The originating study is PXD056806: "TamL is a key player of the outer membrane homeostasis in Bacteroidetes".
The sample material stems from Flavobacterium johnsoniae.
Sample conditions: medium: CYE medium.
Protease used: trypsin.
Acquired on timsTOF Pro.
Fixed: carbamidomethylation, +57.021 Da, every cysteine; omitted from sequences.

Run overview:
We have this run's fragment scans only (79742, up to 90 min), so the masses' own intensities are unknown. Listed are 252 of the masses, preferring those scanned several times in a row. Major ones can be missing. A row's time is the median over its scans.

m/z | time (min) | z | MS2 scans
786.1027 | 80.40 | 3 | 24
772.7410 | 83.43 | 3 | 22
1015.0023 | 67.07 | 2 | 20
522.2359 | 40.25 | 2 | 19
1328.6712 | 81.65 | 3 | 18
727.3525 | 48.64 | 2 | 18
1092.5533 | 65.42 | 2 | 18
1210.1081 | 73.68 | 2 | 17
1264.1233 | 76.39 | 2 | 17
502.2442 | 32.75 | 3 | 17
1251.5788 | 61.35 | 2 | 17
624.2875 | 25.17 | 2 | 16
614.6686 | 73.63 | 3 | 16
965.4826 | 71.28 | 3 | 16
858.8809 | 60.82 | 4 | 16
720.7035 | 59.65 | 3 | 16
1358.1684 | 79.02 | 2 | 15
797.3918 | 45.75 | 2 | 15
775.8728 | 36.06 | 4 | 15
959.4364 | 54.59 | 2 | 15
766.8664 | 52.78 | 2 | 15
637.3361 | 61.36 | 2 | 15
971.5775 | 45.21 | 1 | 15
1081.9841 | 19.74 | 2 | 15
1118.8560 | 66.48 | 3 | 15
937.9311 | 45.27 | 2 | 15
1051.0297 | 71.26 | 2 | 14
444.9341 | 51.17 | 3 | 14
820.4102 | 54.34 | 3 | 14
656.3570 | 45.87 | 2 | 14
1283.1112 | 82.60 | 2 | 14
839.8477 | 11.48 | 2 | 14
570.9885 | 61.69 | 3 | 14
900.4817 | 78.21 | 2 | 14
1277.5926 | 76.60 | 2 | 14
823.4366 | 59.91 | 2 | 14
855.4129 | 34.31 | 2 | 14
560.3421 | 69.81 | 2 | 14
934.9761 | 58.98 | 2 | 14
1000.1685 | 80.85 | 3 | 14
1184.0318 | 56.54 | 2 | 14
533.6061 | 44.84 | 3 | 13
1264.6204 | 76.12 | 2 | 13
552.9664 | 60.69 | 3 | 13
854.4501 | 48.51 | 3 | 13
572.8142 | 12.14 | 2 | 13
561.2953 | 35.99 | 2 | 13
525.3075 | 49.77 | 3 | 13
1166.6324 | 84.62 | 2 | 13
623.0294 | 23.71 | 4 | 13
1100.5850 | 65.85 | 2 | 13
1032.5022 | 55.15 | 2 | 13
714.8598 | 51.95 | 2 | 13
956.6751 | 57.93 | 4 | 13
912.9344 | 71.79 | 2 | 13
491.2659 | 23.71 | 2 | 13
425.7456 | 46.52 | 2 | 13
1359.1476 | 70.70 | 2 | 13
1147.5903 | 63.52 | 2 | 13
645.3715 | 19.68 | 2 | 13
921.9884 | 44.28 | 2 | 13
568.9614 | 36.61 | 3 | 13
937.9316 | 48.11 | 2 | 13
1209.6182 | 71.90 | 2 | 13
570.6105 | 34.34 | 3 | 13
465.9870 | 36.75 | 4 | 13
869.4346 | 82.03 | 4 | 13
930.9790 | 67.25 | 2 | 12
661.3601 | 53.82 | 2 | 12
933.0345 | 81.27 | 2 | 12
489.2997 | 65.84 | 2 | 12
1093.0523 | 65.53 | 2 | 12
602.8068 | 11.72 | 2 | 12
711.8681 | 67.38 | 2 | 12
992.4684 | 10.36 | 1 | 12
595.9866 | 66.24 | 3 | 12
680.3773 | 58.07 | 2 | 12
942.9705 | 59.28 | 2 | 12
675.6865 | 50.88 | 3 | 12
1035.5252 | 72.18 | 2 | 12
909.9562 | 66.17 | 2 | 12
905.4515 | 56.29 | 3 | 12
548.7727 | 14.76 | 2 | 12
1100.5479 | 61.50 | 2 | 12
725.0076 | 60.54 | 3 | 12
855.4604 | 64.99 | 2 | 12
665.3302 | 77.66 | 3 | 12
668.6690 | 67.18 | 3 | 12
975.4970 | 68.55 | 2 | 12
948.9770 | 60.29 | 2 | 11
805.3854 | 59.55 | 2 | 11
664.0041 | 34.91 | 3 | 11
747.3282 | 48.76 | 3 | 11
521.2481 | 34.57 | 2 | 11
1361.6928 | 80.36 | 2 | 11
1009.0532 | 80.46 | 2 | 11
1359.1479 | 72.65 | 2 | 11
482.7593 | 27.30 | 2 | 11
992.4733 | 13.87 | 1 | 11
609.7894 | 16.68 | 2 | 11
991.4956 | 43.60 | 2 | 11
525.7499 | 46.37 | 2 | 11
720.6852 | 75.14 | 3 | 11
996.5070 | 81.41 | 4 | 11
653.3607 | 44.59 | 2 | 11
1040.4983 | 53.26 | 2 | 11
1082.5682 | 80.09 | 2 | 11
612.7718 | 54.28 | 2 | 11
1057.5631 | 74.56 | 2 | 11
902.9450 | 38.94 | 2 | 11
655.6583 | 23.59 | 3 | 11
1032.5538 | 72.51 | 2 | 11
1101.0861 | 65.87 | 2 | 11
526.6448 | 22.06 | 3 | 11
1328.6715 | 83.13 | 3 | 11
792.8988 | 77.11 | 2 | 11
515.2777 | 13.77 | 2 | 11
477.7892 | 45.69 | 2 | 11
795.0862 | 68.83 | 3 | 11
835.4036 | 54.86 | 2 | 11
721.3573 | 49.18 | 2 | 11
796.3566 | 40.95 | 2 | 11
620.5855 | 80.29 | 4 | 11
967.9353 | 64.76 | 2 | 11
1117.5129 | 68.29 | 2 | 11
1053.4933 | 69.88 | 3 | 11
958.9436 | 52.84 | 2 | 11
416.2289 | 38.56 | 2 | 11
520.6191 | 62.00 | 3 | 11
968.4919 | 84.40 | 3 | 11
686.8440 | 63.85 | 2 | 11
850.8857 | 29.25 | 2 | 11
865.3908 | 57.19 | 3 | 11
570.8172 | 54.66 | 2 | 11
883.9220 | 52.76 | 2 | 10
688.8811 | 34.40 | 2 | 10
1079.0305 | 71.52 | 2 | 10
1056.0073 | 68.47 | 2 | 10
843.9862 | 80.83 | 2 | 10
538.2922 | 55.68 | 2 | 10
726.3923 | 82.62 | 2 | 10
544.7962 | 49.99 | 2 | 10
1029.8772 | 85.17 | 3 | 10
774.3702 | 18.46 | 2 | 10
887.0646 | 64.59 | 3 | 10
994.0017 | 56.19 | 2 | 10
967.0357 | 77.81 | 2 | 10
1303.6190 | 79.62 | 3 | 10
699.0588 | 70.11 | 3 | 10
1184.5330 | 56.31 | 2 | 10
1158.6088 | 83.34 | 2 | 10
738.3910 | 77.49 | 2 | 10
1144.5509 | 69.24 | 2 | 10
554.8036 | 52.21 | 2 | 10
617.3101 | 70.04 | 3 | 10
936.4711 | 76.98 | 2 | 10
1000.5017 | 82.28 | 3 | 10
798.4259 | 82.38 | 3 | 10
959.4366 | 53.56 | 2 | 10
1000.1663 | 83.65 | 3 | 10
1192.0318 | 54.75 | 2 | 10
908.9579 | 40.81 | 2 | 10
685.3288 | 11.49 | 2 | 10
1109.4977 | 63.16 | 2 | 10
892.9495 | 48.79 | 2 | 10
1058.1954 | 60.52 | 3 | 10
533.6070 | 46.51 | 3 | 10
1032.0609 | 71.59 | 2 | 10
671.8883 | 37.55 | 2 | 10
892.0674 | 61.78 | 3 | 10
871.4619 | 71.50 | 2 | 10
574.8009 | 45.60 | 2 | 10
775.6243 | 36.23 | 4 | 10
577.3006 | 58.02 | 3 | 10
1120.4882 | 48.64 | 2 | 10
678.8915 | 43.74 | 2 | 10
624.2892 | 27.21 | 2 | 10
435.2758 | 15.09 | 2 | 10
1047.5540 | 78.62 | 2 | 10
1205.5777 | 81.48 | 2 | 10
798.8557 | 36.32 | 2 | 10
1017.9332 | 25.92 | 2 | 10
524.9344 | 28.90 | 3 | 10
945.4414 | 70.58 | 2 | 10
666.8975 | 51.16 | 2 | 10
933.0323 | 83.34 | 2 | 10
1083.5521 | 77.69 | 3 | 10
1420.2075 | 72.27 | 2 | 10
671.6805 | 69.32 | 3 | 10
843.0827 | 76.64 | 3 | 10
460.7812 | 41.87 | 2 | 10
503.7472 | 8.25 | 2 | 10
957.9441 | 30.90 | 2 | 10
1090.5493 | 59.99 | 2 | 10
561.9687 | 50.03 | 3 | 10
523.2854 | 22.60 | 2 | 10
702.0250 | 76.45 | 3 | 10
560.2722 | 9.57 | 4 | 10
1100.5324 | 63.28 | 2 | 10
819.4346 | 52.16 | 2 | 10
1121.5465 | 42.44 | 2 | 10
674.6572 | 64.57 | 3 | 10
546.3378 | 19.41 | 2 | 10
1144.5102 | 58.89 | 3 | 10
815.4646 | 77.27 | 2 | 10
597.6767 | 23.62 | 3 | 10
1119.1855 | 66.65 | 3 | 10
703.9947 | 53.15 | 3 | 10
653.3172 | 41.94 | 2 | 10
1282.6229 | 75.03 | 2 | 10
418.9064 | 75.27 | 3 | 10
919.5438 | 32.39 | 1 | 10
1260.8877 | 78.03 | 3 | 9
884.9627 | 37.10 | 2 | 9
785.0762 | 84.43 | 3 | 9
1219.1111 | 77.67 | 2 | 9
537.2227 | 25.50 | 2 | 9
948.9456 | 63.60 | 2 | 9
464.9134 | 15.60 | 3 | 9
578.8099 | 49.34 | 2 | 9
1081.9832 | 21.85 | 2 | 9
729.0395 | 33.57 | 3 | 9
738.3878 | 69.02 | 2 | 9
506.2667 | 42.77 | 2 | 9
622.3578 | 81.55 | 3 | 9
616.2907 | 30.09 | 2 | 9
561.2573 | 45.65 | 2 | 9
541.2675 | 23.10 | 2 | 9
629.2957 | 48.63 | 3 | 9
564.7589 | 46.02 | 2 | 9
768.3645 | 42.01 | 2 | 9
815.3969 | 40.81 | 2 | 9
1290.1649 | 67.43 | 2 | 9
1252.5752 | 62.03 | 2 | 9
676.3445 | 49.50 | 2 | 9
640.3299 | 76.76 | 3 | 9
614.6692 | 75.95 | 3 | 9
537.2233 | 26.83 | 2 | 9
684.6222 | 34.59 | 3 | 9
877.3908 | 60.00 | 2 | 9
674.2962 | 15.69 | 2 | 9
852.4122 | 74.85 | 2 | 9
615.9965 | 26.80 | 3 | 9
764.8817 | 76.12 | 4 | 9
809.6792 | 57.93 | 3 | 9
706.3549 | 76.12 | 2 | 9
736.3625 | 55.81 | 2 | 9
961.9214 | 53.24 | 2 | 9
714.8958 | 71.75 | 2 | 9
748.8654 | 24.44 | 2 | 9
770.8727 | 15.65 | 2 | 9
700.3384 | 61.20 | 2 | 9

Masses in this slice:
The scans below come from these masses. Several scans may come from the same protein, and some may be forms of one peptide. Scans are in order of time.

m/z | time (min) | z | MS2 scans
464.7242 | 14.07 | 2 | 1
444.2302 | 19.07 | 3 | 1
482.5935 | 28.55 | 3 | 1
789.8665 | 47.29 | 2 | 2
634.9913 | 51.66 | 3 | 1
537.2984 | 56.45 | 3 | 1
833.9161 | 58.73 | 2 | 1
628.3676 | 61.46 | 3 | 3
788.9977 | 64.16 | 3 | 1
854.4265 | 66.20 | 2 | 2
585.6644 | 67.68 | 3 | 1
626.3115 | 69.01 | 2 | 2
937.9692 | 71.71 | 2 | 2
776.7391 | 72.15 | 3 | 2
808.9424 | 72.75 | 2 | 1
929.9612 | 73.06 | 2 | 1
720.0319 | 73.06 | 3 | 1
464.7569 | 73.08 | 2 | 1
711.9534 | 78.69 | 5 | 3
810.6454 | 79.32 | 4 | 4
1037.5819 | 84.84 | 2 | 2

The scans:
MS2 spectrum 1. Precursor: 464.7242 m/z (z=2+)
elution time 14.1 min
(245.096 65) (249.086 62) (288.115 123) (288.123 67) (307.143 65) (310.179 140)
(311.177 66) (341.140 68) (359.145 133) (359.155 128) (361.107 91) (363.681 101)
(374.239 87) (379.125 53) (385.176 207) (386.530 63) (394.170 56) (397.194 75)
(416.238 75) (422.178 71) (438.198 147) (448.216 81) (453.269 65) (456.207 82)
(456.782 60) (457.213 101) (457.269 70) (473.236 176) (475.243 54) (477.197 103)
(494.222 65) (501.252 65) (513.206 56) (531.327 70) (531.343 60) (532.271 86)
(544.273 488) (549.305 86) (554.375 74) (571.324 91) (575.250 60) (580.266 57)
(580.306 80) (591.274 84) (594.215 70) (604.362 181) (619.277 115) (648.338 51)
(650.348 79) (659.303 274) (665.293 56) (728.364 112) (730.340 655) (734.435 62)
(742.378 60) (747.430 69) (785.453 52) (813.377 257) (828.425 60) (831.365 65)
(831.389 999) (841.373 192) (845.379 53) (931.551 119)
Annotation:
- 310.179: y2+ +YK
- 473.236: y3+ +Y
- 544.273: y4+ +A
- 659.303: y5+ +D
- 730.340: y6+ +A
- 831.389: y7+ +T
- 385.176: b4+
- 456.207: b5+ +A
- 619.277: b6+ +Y
- 813.377: y7-H2O+
- 438.198: b5-H2O+
- 591.274: a6+
- 359.155: internal TADA
Proposed sequence: PTADAYYK
Assignment confidence: high

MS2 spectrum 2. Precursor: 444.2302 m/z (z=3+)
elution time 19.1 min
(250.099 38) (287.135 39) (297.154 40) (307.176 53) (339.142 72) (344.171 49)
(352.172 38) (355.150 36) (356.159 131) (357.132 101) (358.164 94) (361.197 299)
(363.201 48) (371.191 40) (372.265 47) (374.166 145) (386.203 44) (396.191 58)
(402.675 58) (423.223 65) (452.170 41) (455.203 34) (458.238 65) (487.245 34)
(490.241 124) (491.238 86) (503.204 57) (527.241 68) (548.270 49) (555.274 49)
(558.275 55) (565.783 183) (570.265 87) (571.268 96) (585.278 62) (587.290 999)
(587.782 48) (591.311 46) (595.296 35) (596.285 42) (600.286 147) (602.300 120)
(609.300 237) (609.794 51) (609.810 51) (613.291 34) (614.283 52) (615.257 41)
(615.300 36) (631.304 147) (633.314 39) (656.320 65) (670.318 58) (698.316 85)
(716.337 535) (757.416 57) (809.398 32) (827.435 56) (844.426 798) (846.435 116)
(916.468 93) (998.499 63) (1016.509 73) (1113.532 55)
Annotation:
- 361.197: y2+ +WR
- 490.241: y3+ +E
- 587.290: y4+ +P
- 716.337: y5+ +E
- 844.426: y6+ +K
- 458.238: y7++ +A
- 1016.509: y8+ +T
- 565.783: y9++ +N
- 609.300: y10++ +S
- 487.245: b5+
- 344.171: y2-NH3+
- 570.265: y4-NH3+
- 698.316: y5-H2O+
- 998.499: y8-H2O+
- 1113.532: y9-NH3+
- 600.286: y10-H2O++
- 297.154: b3-H2O+
- 287.135: internal NTA
- 374.166: internal SNTA
Proposed sequence: ISNTAKEPEWR
Assignment confidence: high

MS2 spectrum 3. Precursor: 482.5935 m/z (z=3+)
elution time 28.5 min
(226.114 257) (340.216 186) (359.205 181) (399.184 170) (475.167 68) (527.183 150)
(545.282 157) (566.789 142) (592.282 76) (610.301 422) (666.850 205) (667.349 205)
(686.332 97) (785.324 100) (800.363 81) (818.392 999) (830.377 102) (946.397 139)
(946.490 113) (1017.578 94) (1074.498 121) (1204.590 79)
Annotation:
- 592.282: y5+
- 818.392: y7+ +PE
- 946.490: y8+ +K
- 566.789: y9++ +W
- 610.301: y10++ +S
- 666.850: y11++ +L
- 800.363: y7-H2O+
- 667.349: y11++ iso1
Proposed sequence: LLSWKPESDDKK
Assignment confidence: high

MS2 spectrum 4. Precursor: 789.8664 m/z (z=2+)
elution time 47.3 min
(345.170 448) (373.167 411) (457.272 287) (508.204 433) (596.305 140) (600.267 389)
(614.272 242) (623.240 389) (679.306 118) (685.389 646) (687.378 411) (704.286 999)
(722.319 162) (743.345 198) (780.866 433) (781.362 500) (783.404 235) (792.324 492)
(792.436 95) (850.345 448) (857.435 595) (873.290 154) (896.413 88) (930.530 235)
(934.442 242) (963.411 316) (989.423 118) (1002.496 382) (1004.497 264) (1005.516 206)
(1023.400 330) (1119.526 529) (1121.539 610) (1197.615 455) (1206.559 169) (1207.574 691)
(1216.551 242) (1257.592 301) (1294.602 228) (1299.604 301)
Annotation: no ion series assigned
Proposed sequence: no reliable match

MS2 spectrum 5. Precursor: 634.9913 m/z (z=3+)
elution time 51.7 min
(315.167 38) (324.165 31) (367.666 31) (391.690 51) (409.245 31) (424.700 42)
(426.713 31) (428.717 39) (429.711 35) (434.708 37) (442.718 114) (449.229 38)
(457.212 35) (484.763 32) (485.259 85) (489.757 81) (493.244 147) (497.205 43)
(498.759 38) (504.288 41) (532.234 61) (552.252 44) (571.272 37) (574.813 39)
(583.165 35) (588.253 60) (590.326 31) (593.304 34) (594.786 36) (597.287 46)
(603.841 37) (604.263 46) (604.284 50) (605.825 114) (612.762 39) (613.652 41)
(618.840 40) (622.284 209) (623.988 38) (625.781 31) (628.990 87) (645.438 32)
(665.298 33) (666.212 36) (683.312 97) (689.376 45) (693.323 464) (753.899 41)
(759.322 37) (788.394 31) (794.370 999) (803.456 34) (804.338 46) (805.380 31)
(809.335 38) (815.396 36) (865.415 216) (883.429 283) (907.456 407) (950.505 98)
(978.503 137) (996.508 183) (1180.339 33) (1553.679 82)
Annotation:
- 493.244: y4+
- 622.284: y5+ +E
- 693.323: y6+ +A
- 794.370: y7+ +T
- 907.456: y8+ +I
- 883.429: b9+
- 996.508: b10+ +L
- 498.759: b10++
- 605.825: b12++ +IT
- 593.304: b6-H2O+
- 865.415: b9-H2O+
- 978.503: b10-H2O+
- 489.757: b10-H2O++
- 628.990: prec-H2O+++
- 315.167: internal NSL
- 324.165: internal SVH
Proposed sequence: SLSVHSANSLITAESMQK
Assignment confidence: fairly high

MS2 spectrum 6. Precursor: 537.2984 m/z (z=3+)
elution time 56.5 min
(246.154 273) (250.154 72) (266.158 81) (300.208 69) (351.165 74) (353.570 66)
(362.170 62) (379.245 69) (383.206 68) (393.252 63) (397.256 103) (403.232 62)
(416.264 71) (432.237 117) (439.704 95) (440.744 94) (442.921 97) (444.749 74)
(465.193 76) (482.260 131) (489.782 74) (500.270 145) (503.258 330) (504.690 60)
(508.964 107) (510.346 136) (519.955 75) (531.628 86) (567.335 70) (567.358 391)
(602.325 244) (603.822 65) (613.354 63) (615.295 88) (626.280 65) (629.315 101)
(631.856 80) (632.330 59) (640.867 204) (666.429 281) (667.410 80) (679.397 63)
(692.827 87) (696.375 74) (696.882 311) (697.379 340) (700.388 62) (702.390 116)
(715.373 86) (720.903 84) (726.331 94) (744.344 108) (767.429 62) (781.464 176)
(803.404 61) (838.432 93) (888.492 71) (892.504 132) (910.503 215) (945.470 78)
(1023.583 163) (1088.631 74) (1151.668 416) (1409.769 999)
Annotation:
- 397.256: y3+ +LHK
- 510.346: y4+ +L
- 567.358: y5+ +G
- 666.429: y6+ +V
- 781.464: y7+ +D
- 910.503: y8+ +E
- 1023.583: y9+ +I
- 1151.668: y10+ +K
- 640.867: y11++ +E
- 1409.769: y12+ +E
- 700.388: b6+
- 379.245: y3-H2O+
- 892.504: y8-H2O+
- 567.335: y10-H2O++
- 631.856: y11-H2O++
- 696.375: y12-H2O++
- 696.882: y12-NH3++
- 531.628: prec-NH3+++
- 500.270: internal IEEK
- 697.379: y12-NH3++ iso1
Proposed sequence: SIEEKIEDVGLLHK
Assignment confidence: high

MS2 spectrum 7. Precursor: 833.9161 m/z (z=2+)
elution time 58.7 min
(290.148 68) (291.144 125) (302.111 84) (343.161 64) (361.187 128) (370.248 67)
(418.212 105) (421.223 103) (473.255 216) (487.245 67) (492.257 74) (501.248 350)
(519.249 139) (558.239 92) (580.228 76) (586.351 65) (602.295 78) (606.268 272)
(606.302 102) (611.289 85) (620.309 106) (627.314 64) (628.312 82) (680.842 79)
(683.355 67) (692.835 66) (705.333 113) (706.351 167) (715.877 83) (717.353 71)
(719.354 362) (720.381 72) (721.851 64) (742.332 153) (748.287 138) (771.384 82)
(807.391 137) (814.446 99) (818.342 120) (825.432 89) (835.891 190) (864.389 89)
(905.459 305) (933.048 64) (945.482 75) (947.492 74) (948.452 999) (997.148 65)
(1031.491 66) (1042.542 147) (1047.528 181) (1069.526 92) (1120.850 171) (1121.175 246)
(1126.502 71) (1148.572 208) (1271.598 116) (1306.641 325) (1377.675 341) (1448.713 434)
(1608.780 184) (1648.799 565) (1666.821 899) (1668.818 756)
Annotation:
- 606.302: y5+
- 948.452: y8+ +IDN
- 1047.528: y9+ +V
- 1377.675: y13+
- 1448.713: y14+ +A
- 290.148: b3+ +FAA
- 361.187: b4+ +A
- 418.212: b5+ +G
- 519.249: b6+ +T
- 620.309: b7+ +T
- 947.492: b10+ +VID
- 1148.572: b12+ +NS
- 1306.641: b14+ +SA
- 818.342: y7-NH3+
- 501.248: b6-H2O+
- 602.295: b7-H2O+
- 814.446: b9-H2O+
- 1666.821: prec+
- 343.161: internal IDN
Proposed sequence: FAAAGTTVIDNSSAWR
Assignment confidence: high

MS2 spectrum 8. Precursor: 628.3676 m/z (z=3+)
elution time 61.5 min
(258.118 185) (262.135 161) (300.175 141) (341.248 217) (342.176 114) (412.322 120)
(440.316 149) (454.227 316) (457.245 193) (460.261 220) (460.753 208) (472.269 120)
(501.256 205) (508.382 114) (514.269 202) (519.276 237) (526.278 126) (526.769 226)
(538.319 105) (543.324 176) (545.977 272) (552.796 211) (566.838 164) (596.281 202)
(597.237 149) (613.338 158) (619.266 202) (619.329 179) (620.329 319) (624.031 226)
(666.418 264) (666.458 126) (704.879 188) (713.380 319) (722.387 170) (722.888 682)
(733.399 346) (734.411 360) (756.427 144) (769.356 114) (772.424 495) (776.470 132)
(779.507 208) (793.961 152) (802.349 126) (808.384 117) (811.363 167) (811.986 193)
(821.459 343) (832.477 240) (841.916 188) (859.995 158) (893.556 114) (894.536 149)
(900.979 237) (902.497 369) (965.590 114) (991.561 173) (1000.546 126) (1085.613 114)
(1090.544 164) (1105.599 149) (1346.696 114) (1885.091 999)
Annotation:
- 262.135: y2+ +DK
- 519.276: y4+ +KE
- 620.329: y5+ +T
- 733.399: y6+ +L
- 832.477: y7+ +V
- 460.261: y8++ +S
- 552.796: y10++ +NA
- 1346.696: y12+ +EI
- 722.387: y13++ +P
- 821.459: y15++ +VV
- 341.248: b3+ +KLV
- 440.316: b4+ +V
- 666.418: b6+ +PE
- 779.507: b7+ +I
- 893.556: b8+ +N
- 902.497: y8-NH3+
- 713.380: y13-H2O++
- 566.838: b11-H2O++
- 859.995: b16-H2O++
- 454.227: internal PEIN
Proposed sequence: KLVVPEINASVLTKEDK
Assignment confidence: high

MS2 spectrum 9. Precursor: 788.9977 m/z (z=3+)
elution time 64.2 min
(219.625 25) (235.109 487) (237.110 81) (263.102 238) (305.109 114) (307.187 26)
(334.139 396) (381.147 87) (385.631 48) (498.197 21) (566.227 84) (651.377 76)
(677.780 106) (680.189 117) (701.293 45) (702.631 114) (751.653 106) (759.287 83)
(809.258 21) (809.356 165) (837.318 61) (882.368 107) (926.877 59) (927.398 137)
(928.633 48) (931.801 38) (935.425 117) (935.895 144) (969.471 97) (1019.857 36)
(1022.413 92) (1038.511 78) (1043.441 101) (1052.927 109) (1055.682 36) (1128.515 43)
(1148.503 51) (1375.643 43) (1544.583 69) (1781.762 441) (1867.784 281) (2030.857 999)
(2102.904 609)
Annotation:
- 2102.904: y18+
- 263.102: b2+ +FD
- 334.139: b3+ +A
- 1867.784: y16-NH3+
- 1043.441: y18-NH3++
- 235.109: a2+
Proposed sequence: FDAM[+15.9949]NSNTFQDQADSEHTYK
Assignment confidence: very low
Lower-ranked matches: DFAYSYNEPMHNDYFWHK isolated at M+1 - very low

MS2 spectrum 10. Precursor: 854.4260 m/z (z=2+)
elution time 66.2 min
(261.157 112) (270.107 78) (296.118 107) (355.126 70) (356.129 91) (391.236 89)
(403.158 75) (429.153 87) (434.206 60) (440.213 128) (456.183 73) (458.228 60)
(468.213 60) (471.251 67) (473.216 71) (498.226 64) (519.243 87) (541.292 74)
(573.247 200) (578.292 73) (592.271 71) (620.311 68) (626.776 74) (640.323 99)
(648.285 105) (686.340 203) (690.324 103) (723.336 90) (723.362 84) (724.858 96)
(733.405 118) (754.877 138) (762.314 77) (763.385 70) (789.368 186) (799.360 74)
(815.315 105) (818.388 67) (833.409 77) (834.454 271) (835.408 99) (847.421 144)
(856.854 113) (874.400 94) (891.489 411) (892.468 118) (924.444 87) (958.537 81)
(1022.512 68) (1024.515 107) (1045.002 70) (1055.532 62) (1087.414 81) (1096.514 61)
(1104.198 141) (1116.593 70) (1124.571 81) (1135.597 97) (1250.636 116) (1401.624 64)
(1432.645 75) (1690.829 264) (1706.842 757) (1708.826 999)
Annotation:
- 834.454: y8+
- 891.489: y9+ +G
- 1022.512: y10+ +M
- 1135.597: y11+ +L
- 1250.636: y12+ +D
- 458.228: b4+
- 573.247: b5+ +D
- 686.340: b6+ +L
- 874.400: b8+ +MG
- 440.213: b4-H2O+
- 799.360: b7-H2O+
Proposed sequence: SLEQDLMGN[+0.9840]STTAVIK
Assignment confidence: medium

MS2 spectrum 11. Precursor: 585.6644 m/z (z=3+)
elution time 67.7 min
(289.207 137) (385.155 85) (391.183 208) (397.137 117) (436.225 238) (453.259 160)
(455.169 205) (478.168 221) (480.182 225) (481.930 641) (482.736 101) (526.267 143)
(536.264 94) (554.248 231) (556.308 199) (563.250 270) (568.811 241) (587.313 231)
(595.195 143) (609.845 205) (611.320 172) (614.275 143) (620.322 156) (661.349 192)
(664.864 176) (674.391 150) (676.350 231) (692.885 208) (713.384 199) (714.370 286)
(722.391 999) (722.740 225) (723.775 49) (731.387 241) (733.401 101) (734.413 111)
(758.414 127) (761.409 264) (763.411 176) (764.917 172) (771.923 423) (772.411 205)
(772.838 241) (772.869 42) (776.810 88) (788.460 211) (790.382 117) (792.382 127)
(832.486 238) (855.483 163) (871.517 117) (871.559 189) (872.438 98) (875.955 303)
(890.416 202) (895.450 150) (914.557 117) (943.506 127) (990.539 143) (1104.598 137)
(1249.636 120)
Relative to scan 8, this peptide measures about 128.11 Da lighter. Shared peaks include scan 8's y5+, y6+, y7+ and y13++.
Annotation:
- 391.183: y3+ +EDK
- 620.322: y5+ +TK
- 733.401: y6+ +L
- 832.486: y7+ +V
- 990.539: y9+ +AS
- 1104.598: y10+ +N
- 722.391: y13++ +PEI
- 481.930: y13+++
- 771.923: y14++ +V
- 664.864: y12-H2O++
- 713.384: y13-H2O++
- 763.411: y14-NH3++
- 674.391: b13-NH3++
Proposed sequence: LVVPEINASVLTKEDK
Assignment confidence: high

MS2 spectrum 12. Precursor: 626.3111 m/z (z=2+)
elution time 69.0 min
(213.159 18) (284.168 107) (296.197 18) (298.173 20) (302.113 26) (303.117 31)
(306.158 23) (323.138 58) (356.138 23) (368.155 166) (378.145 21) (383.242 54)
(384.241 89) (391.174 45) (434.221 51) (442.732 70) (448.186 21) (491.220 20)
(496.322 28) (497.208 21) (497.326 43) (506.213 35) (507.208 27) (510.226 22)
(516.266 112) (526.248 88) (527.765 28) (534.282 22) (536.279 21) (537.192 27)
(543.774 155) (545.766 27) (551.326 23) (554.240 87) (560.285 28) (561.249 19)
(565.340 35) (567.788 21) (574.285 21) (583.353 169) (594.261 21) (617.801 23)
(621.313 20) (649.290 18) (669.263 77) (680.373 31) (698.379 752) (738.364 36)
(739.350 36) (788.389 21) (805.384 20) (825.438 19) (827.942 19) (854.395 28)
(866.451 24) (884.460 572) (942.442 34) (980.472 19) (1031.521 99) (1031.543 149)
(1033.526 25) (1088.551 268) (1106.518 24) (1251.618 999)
Annotation:
- 284.168: y2+ +HK
- 383.242: y3+ +V
- 496.322: y4+ +L
- 583.353: y5+ +S
- 698.379: y6+ +D
- 884.460: y7+ +W
- 442.732: y7++
- 1031.521: y8+ +F
- 516.266: y8++
- 1088.551: y9+ +G
- 368.155: b3+ +YGF
- 554.240: b4+ +W
- 669.263: b5+ +D
- 565.340: y5-H2O+
- 680.373: y6-H2O+
- 866.451: y7-H2O+
- 434.221: y7-NH3++
- 617.801: prec-NH3++
- 213.159: internal LV
- 302.113: internal WD
- 391.174: internal GFW
Proposed sequence: YGFWDSLVHK
Assignment confidence: high

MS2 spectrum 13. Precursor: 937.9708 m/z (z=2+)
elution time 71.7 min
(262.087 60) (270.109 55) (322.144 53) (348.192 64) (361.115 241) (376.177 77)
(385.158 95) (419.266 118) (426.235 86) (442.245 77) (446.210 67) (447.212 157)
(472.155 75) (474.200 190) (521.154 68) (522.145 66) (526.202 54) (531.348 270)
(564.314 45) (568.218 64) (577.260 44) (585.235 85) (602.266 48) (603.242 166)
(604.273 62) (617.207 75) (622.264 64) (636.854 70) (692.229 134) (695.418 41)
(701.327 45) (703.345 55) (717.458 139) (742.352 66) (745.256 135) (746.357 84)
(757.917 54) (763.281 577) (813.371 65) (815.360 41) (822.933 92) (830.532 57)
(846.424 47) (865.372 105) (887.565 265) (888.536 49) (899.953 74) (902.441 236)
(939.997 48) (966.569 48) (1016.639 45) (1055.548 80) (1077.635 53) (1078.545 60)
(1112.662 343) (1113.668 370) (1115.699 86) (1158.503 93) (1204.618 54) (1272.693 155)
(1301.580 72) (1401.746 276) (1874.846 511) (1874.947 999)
Annotation:
- 531.348: y5+
- 717.458: y7+ +SV
- 830.532: y8+ +I
- 887.565: y9+ +G
- 1112.662: y11+ +PQ
- 1272.693: y12+ +C
- 636.854: y12++
- 1401.746: y13+ +E
- 757.917: y14++ +I
- 902.441: y16++ +CE
- 361.115: b3+ +ACE
- 474.200: b4+ +I
- 603.242: b5+ +E
- 763.281: b6+ +C
- 1158.503: b10+
- 585.235: b5-H2O+
- 745.256: b6-H2O+
- 1113.668: y11+ iso1
Proposed sequence: ACEIECPQGISVLSIAK
Assignment confidence: high

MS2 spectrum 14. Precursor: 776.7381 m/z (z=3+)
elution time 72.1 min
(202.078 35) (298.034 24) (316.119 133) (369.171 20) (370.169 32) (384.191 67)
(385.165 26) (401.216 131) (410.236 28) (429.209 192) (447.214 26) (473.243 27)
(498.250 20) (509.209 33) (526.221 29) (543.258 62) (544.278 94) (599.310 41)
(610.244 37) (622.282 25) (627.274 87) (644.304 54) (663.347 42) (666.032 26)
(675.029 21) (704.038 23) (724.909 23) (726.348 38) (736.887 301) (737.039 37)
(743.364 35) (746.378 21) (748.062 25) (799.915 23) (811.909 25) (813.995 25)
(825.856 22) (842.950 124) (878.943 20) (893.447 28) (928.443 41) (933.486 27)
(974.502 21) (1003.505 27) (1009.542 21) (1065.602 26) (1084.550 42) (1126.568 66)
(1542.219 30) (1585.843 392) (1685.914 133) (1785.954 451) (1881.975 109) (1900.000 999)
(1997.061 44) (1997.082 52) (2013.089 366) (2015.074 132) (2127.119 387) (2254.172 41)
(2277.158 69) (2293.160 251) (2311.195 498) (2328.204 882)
Annotation:
- 473.243: y3+ +YYK
- 544.278: y4+ +A
- 928.443: y8+
- 1084.550: y9+ +R
- 599.310: y10++ +I
- 663.347: y11++ +Q
- 736.887: y12++ +F
- 1585.843: y13+ +I
- 842.950: y14++ +V
- 1785.954: y15+ +T
- 1900.000: y16+ +N
- 2013.089: y17+ +L
- 2127.119: y18+ +N
- 316.119: b3+ +SNN
- 429.209: b4+ +L
- 543.258: b5+ +N
- 644.304: b6+ +T
- 743.364: b7+ +V
- 1003.505: b9+ +IF
- 1881.975: y16-H2O+
- 526.221: b5-NH3+
- 627.274: b6-NH3+
- 726.348: b7-NH3+
- 401.216: a4+
- 2328.204: prec+
Proposed sequence: SNNLNTVIFQIRPTADAYYK
Assignment confidence: high

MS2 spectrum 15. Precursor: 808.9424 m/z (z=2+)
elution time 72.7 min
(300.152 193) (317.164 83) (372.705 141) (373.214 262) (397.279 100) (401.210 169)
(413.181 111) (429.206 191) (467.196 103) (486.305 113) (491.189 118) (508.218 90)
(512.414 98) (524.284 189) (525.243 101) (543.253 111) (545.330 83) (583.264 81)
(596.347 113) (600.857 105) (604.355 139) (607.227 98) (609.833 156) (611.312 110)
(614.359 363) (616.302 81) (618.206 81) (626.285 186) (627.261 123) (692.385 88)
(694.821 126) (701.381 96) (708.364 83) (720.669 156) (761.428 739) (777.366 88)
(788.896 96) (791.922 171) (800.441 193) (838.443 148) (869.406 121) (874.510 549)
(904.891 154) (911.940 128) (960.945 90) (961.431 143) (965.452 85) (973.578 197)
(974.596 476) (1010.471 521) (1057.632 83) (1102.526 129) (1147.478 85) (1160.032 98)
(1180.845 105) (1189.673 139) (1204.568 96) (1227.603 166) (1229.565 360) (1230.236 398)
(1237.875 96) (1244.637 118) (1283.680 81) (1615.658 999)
Compared with scan 14, the neutral mass is about 711.32 Da lighter. Shared peaks include scan 14's b4+ and b5+. Moved by the same mass: scan 14's y13+ to 874.510 (y7+ here).
Annotation:
- 373.214: y3+ +RPT
- 486.305: y4+ +I
- 614.359: y5+ +Q
- 761.428: y6+ +F
- 874.510: y7+ +I
- 973.578: y8+ +V
- 429.206: b4+
- 543.253: b5+ +N
- 596.347: y5-H2O+
- 525.243: b5-H2O+
- 626.285: b6-H2O+
- 627.261: b6-NH3+
- 838.443: b8-H2O+
- 401.210: a4+
Proposed sequence: SNNLNTVIFQIRPT
Assignment confidence: high

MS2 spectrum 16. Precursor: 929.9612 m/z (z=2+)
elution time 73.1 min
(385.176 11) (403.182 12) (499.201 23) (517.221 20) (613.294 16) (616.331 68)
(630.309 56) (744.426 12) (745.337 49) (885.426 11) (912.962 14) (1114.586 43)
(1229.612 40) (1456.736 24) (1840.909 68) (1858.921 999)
Annotation:
- 616.331: y6+
- 744.426: y7+ +K
- 1114.586: y10+ +WPS
- 1229.612: y11+ +D
- 1456.736: y13+ +NI
- 403.182: b4+
- 517.221: b5+ +N
- 630.309: b6+ +I
- 745.337: b7+ +D
- 385.176: b4-H2O+
- 1858.921: prec+
Proposed sequence: STVDNIDWPSKPGLSDK
Assignment confidence: fairly high

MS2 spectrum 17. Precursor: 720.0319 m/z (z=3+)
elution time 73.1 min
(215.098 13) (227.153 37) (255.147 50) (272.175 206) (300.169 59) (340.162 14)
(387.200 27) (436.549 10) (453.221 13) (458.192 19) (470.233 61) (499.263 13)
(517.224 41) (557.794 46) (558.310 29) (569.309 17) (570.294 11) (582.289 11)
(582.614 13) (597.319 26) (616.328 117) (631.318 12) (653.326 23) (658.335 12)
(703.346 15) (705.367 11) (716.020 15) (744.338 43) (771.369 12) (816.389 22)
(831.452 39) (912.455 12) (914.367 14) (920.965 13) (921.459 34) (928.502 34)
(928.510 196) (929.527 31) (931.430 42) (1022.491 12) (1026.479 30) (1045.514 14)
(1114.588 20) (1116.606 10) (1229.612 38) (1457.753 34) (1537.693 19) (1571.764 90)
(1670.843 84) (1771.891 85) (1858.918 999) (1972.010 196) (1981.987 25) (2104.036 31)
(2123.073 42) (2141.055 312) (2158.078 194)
Relative to scan 16, the neutral mass is about 299.17 Da heavier. The peaks in common include that scan's y6+, y10+ and y11+. Shifted by that mass: that scan's b5+ to 816.389 (b7+ here).
Annotation:
- 616.328: y6+
- 831.452: y8+ +SK
- 928.510: y9+ +P
- 1114.588: y10+ +W
- 557.794: y10++
- 1229.612: y11+ +D
- 1571.764: y14+ +DNI
- 1670.843: y15+ +V
- 1771.891: y16+ +T
- 1858.918: y17+ +S
- 1972.010: y18+ +I
- 300.169: b2+ +WI
- 387.200: b3+ +S
- 816.389: b7+
- 920.965: y17-H2O++
- 921.459: y17-NH3++
- 470.233: b4-H2O+
- 569.309: b5-H2O+
- 912.455: b8-NH3+
- 1026.479: b9-H2O+
- 272.175: a2+
- 2158.078: prec+
- 499.263: internal WPSK
Proposed sequence: WISTVDNIDWPSKPGLSDK
Assignment confidence: high

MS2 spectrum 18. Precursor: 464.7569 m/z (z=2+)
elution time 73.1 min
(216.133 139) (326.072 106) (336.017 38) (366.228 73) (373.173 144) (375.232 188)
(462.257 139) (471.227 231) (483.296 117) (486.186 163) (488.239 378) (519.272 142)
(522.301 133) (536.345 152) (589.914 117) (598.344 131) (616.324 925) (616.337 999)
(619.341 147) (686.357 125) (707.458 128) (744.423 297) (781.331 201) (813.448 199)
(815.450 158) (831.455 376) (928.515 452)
Annotation:
- 462.257: y4+
- 519.272: y5+ +G
- 616.324: y6+ +P
- 744.423: y7+ +K
- 831.455: y8+ +S
- 813.448: y8-H2O+
- 373.173: internal GLSD
Proposed sequence: PSKPGLSDK
Assignment confidence: high

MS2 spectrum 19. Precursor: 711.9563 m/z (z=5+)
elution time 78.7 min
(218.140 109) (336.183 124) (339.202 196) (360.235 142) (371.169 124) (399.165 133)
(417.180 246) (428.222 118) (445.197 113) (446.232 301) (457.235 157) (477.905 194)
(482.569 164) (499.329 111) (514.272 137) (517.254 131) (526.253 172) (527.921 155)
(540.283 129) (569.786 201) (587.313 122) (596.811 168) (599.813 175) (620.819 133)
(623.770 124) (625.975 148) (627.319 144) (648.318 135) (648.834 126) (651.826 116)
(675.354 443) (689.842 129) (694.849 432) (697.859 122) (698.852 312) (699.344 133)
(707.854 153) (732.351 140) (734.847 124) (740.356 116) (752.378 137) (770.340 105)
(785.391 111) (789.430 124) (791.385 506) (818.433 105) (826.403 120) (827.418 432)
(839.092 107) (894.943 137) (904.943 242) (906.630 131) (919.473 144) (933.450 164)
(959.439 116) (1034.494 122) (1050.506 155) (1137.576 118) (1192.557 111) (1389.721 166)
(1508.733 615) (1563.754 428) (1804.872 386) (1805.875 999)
Annotation:
- 360.235: y3+ +GKR
- 675.354: y6+ +DEA
- 919.473: y8+ +MI
- 1050.506: y9+ +M
- 694.849: y12++ +PLQ
- 752.378: y13++ +D
- 1804.872: y16+ +PGF
- 625.975: y17+++ +A
- 446.232: b4+
- 1137.576: b10+
- 648.318: b12++ +TG
- 698.852: b13++ +T
- 791.385: b15++ +QG
- 527.921: b15+++
- 517.254: y9-NH3++
- 428.222: b4-H2O+
- 526.253: b5-NH3+
- 689.842: b13-H2O++
- 1563.754: b15-H2O+
- 339.202: internal PLQ
- 417.180: internal PGFD
Proposed sequence: STKEPASHWITGTQGVAPGFDPLQMMIDEAGKR
Assignment confidence: fairly high

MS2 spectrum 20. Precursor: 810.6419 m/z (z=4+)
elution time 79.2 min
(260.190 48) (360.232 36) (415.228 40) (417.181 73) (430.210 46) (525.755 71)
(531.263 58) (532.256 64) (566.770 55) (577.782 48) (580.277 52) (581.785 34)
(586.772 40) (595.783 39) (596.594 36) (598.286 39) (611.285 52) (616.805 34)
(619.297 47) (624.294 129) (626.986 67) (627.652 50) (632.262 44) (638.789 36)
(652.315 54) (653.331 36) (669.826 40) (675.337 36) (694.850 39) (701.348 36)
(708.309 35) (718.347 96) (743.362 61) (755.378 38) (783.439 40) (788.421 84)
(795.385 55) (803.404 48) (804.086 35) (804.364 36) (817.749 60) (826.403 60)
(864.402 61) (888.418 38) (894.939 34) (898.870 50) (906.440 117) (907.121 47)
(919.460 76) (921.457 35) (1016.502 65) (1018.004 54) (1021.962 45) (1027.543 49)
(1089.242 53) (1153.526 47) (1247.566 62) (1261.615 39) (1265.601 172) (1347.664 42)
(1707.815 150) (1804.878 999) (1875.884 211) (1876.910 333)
Against scan 19, the neutral mass is about 316.21 Da lighter. Recurring here: that scan's y3+, y8+, y12++ and y16+.
Annotation:
- 360.232: y3+ +GKR
- 675.337: y6+ +DEA
- 788.421: y7+ +I
- 919.460: y8+ +M
- 525.755: y9++ +M
- 694.850: y12++ +PLQ
- 1707.815: y15+ +GFD
- 1804.878: y16+ +P
- 1875.884: y17+ +A
- 1016.502: y19++ +GV
- 708.309: b6+
- 1265.601: b12+
- 718.347: b14++ +VA
- 795.385: b16++ +PG
- 743.362: y13-H2O++
- 595.783: b11-H2O++
- 1247.566: b12-H2O+
- 624.294: b12-H2O++
Proposed sequence: EPASHWITGTQGVAPGFDPLQMMIDEAGKR
Assignment confidence: fairly high

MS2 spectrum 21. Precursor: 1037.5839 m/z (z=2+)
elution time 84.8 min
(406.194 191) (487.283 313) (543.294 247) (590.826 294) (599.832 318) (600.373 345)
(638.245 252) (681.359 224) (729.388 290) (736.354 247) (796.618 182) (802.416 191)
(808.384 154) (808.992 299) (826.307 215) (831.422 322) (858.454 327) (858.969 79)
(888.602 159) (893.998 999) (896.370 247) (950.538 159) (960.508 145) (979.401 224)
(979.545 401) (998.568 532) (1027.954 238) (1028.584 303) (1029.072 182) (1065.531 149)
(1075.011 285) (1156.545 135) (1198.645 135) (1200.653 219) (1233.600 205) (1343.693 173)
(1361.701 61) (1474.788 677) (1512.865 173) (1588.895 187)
Annotation:
- 487.283: y5+
- 600.373: y6+ +I
- 543.294: b6+
- 998.568: b10+
- 1198.645: b12+ +AE
- 599.832: b12++
- 1361.701: b13+ +Y
- 681.359: b13++
- 1474.788: b14+ +L
- 858.454: b16++ +IQ
- 893.998: b17++ +A
- 590.826: b12-H2O++
- 1343.693: b13-H2O+
- 729.388: b14-NH3++
- 1028.584: prec-H2O++
- 1029.072: prec-NH3++
Proposed sequence: KGAATNTIQIAEYLIQAGLV
Assignment confidence: fairly high

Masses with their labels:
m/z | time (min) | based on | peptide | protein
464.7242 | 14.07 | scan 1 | PTADAYYK | Glycosyl hydrolase-like 10 domain-containing protein (A5FAG6)
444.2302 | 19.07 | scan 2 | ISNTAKEPEWR | Glycosyl hydrolase-like 10 domain-containing protein (A5FAG6)
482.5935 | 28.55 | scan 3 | LLSWKPESDDKK | Glycosyl hydrolase-like 10 domain-containing protein (A5FAG6)
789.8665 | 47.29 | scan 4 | unlabelled | -
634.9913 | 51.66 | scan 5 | SLSVHSANSLITAESMQK | UspA domain protein (A5FEX1)
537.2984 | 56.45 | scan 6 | SIEEKIEDVGLLHK | L-rhamnose isomerase / sugar isomerase (A0A1M5TXK0)
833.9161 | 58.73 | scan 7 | FAAAGTTVIDNSSAWR | asd
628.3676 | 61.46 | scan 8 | KLVVPEINASVLTKEDK | asd
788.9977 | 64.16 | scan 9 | FDAM[+15.9949]NSNTFQDQADSEHTYK (only a guess) | L-rhamnose isomerase / sugar isomerase (A0A1M5TXK0), if the peptide is right
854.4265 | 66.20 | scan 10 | SLEQDLMGN[+0.9840]STTAVIK (uncertain) | UspA domain protein (A5FEX1), if the peptide is right
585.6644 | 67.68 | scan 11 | LVVPEINASVLTKEDK | asd
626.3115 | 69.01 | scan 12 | YGFWDSLVHK | UspA domain protein (A5FEX1)
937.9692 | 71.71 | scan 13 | ACEIECPQGISVLSIAK | Succinate dehydrogenase / fumarate reductase iron-sulfur subunit (A0A1M6UT79)
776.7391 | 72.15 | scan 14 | SNNLNTVIFQIRPTADAYYK | Glycosyl hydrolase-like 10 domain-containing protein (A5FAG6)
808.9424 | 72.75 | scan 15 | SNNLNTVIFQIRPT | Glycosyl hydrolase-like 10 domain-containing protein (A5FAG6)
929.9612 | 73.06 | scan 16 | STVDNIDWPSKPGLSDK | Glycosyl hydrolase-like 10 domain-containing protein (A5FAG6)
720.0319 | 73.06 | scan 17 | WISTVDNIDWPSKPGLSDK | Glycosyl hydrolase-like 10 domain-containing protein (A5FAG6)
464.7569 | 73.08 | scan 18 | PSKPGLSDK | Glycosyl hydrolase-like 10 domain-containing protein (A5FAG6)
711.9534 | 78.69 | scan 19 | STKEPASHWITGTQGVAPGFDPLQMMIDEAGKR | Glycosyl hydrolase-like 10 domain-containing protein (A5FAG6)
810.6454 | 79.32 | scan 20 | EPASHWITGTQGVAPGFDPLQMMIDEAGKR | Glycosyl hydrolase-like 10 domain-containing protein (A5FAG6)
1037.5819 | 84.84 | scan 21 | KGAATNTIQIAEYLIQAGLV | asd

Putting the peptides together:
- Scans 1, 2, 3, 14, 15, 16, 17, 18, 19 and 20: 10 peptides of Glycosyl hydrolase-like 10 domain-containing protein (Fjoh_4809, A5FAG6). These scans cover residues 31-49, 64-116, 333-343 and 421-432 of its 493 residues.
- Scans 5 and 12: 2 peptides of UspA domain protein (Fjoh_3232, A5FEX1). These scans cover residues 42-59 and 248-257 of its 277 residues. Scan 10 may belong here too.
- Scans 7, 8, 11 and 21: 4 peptides of Aspartate-semialdehyde dehydrogenase (asd, A5FKA9). These scans cover residues 82-97, 103-119 and 310-329 of its 329 residues.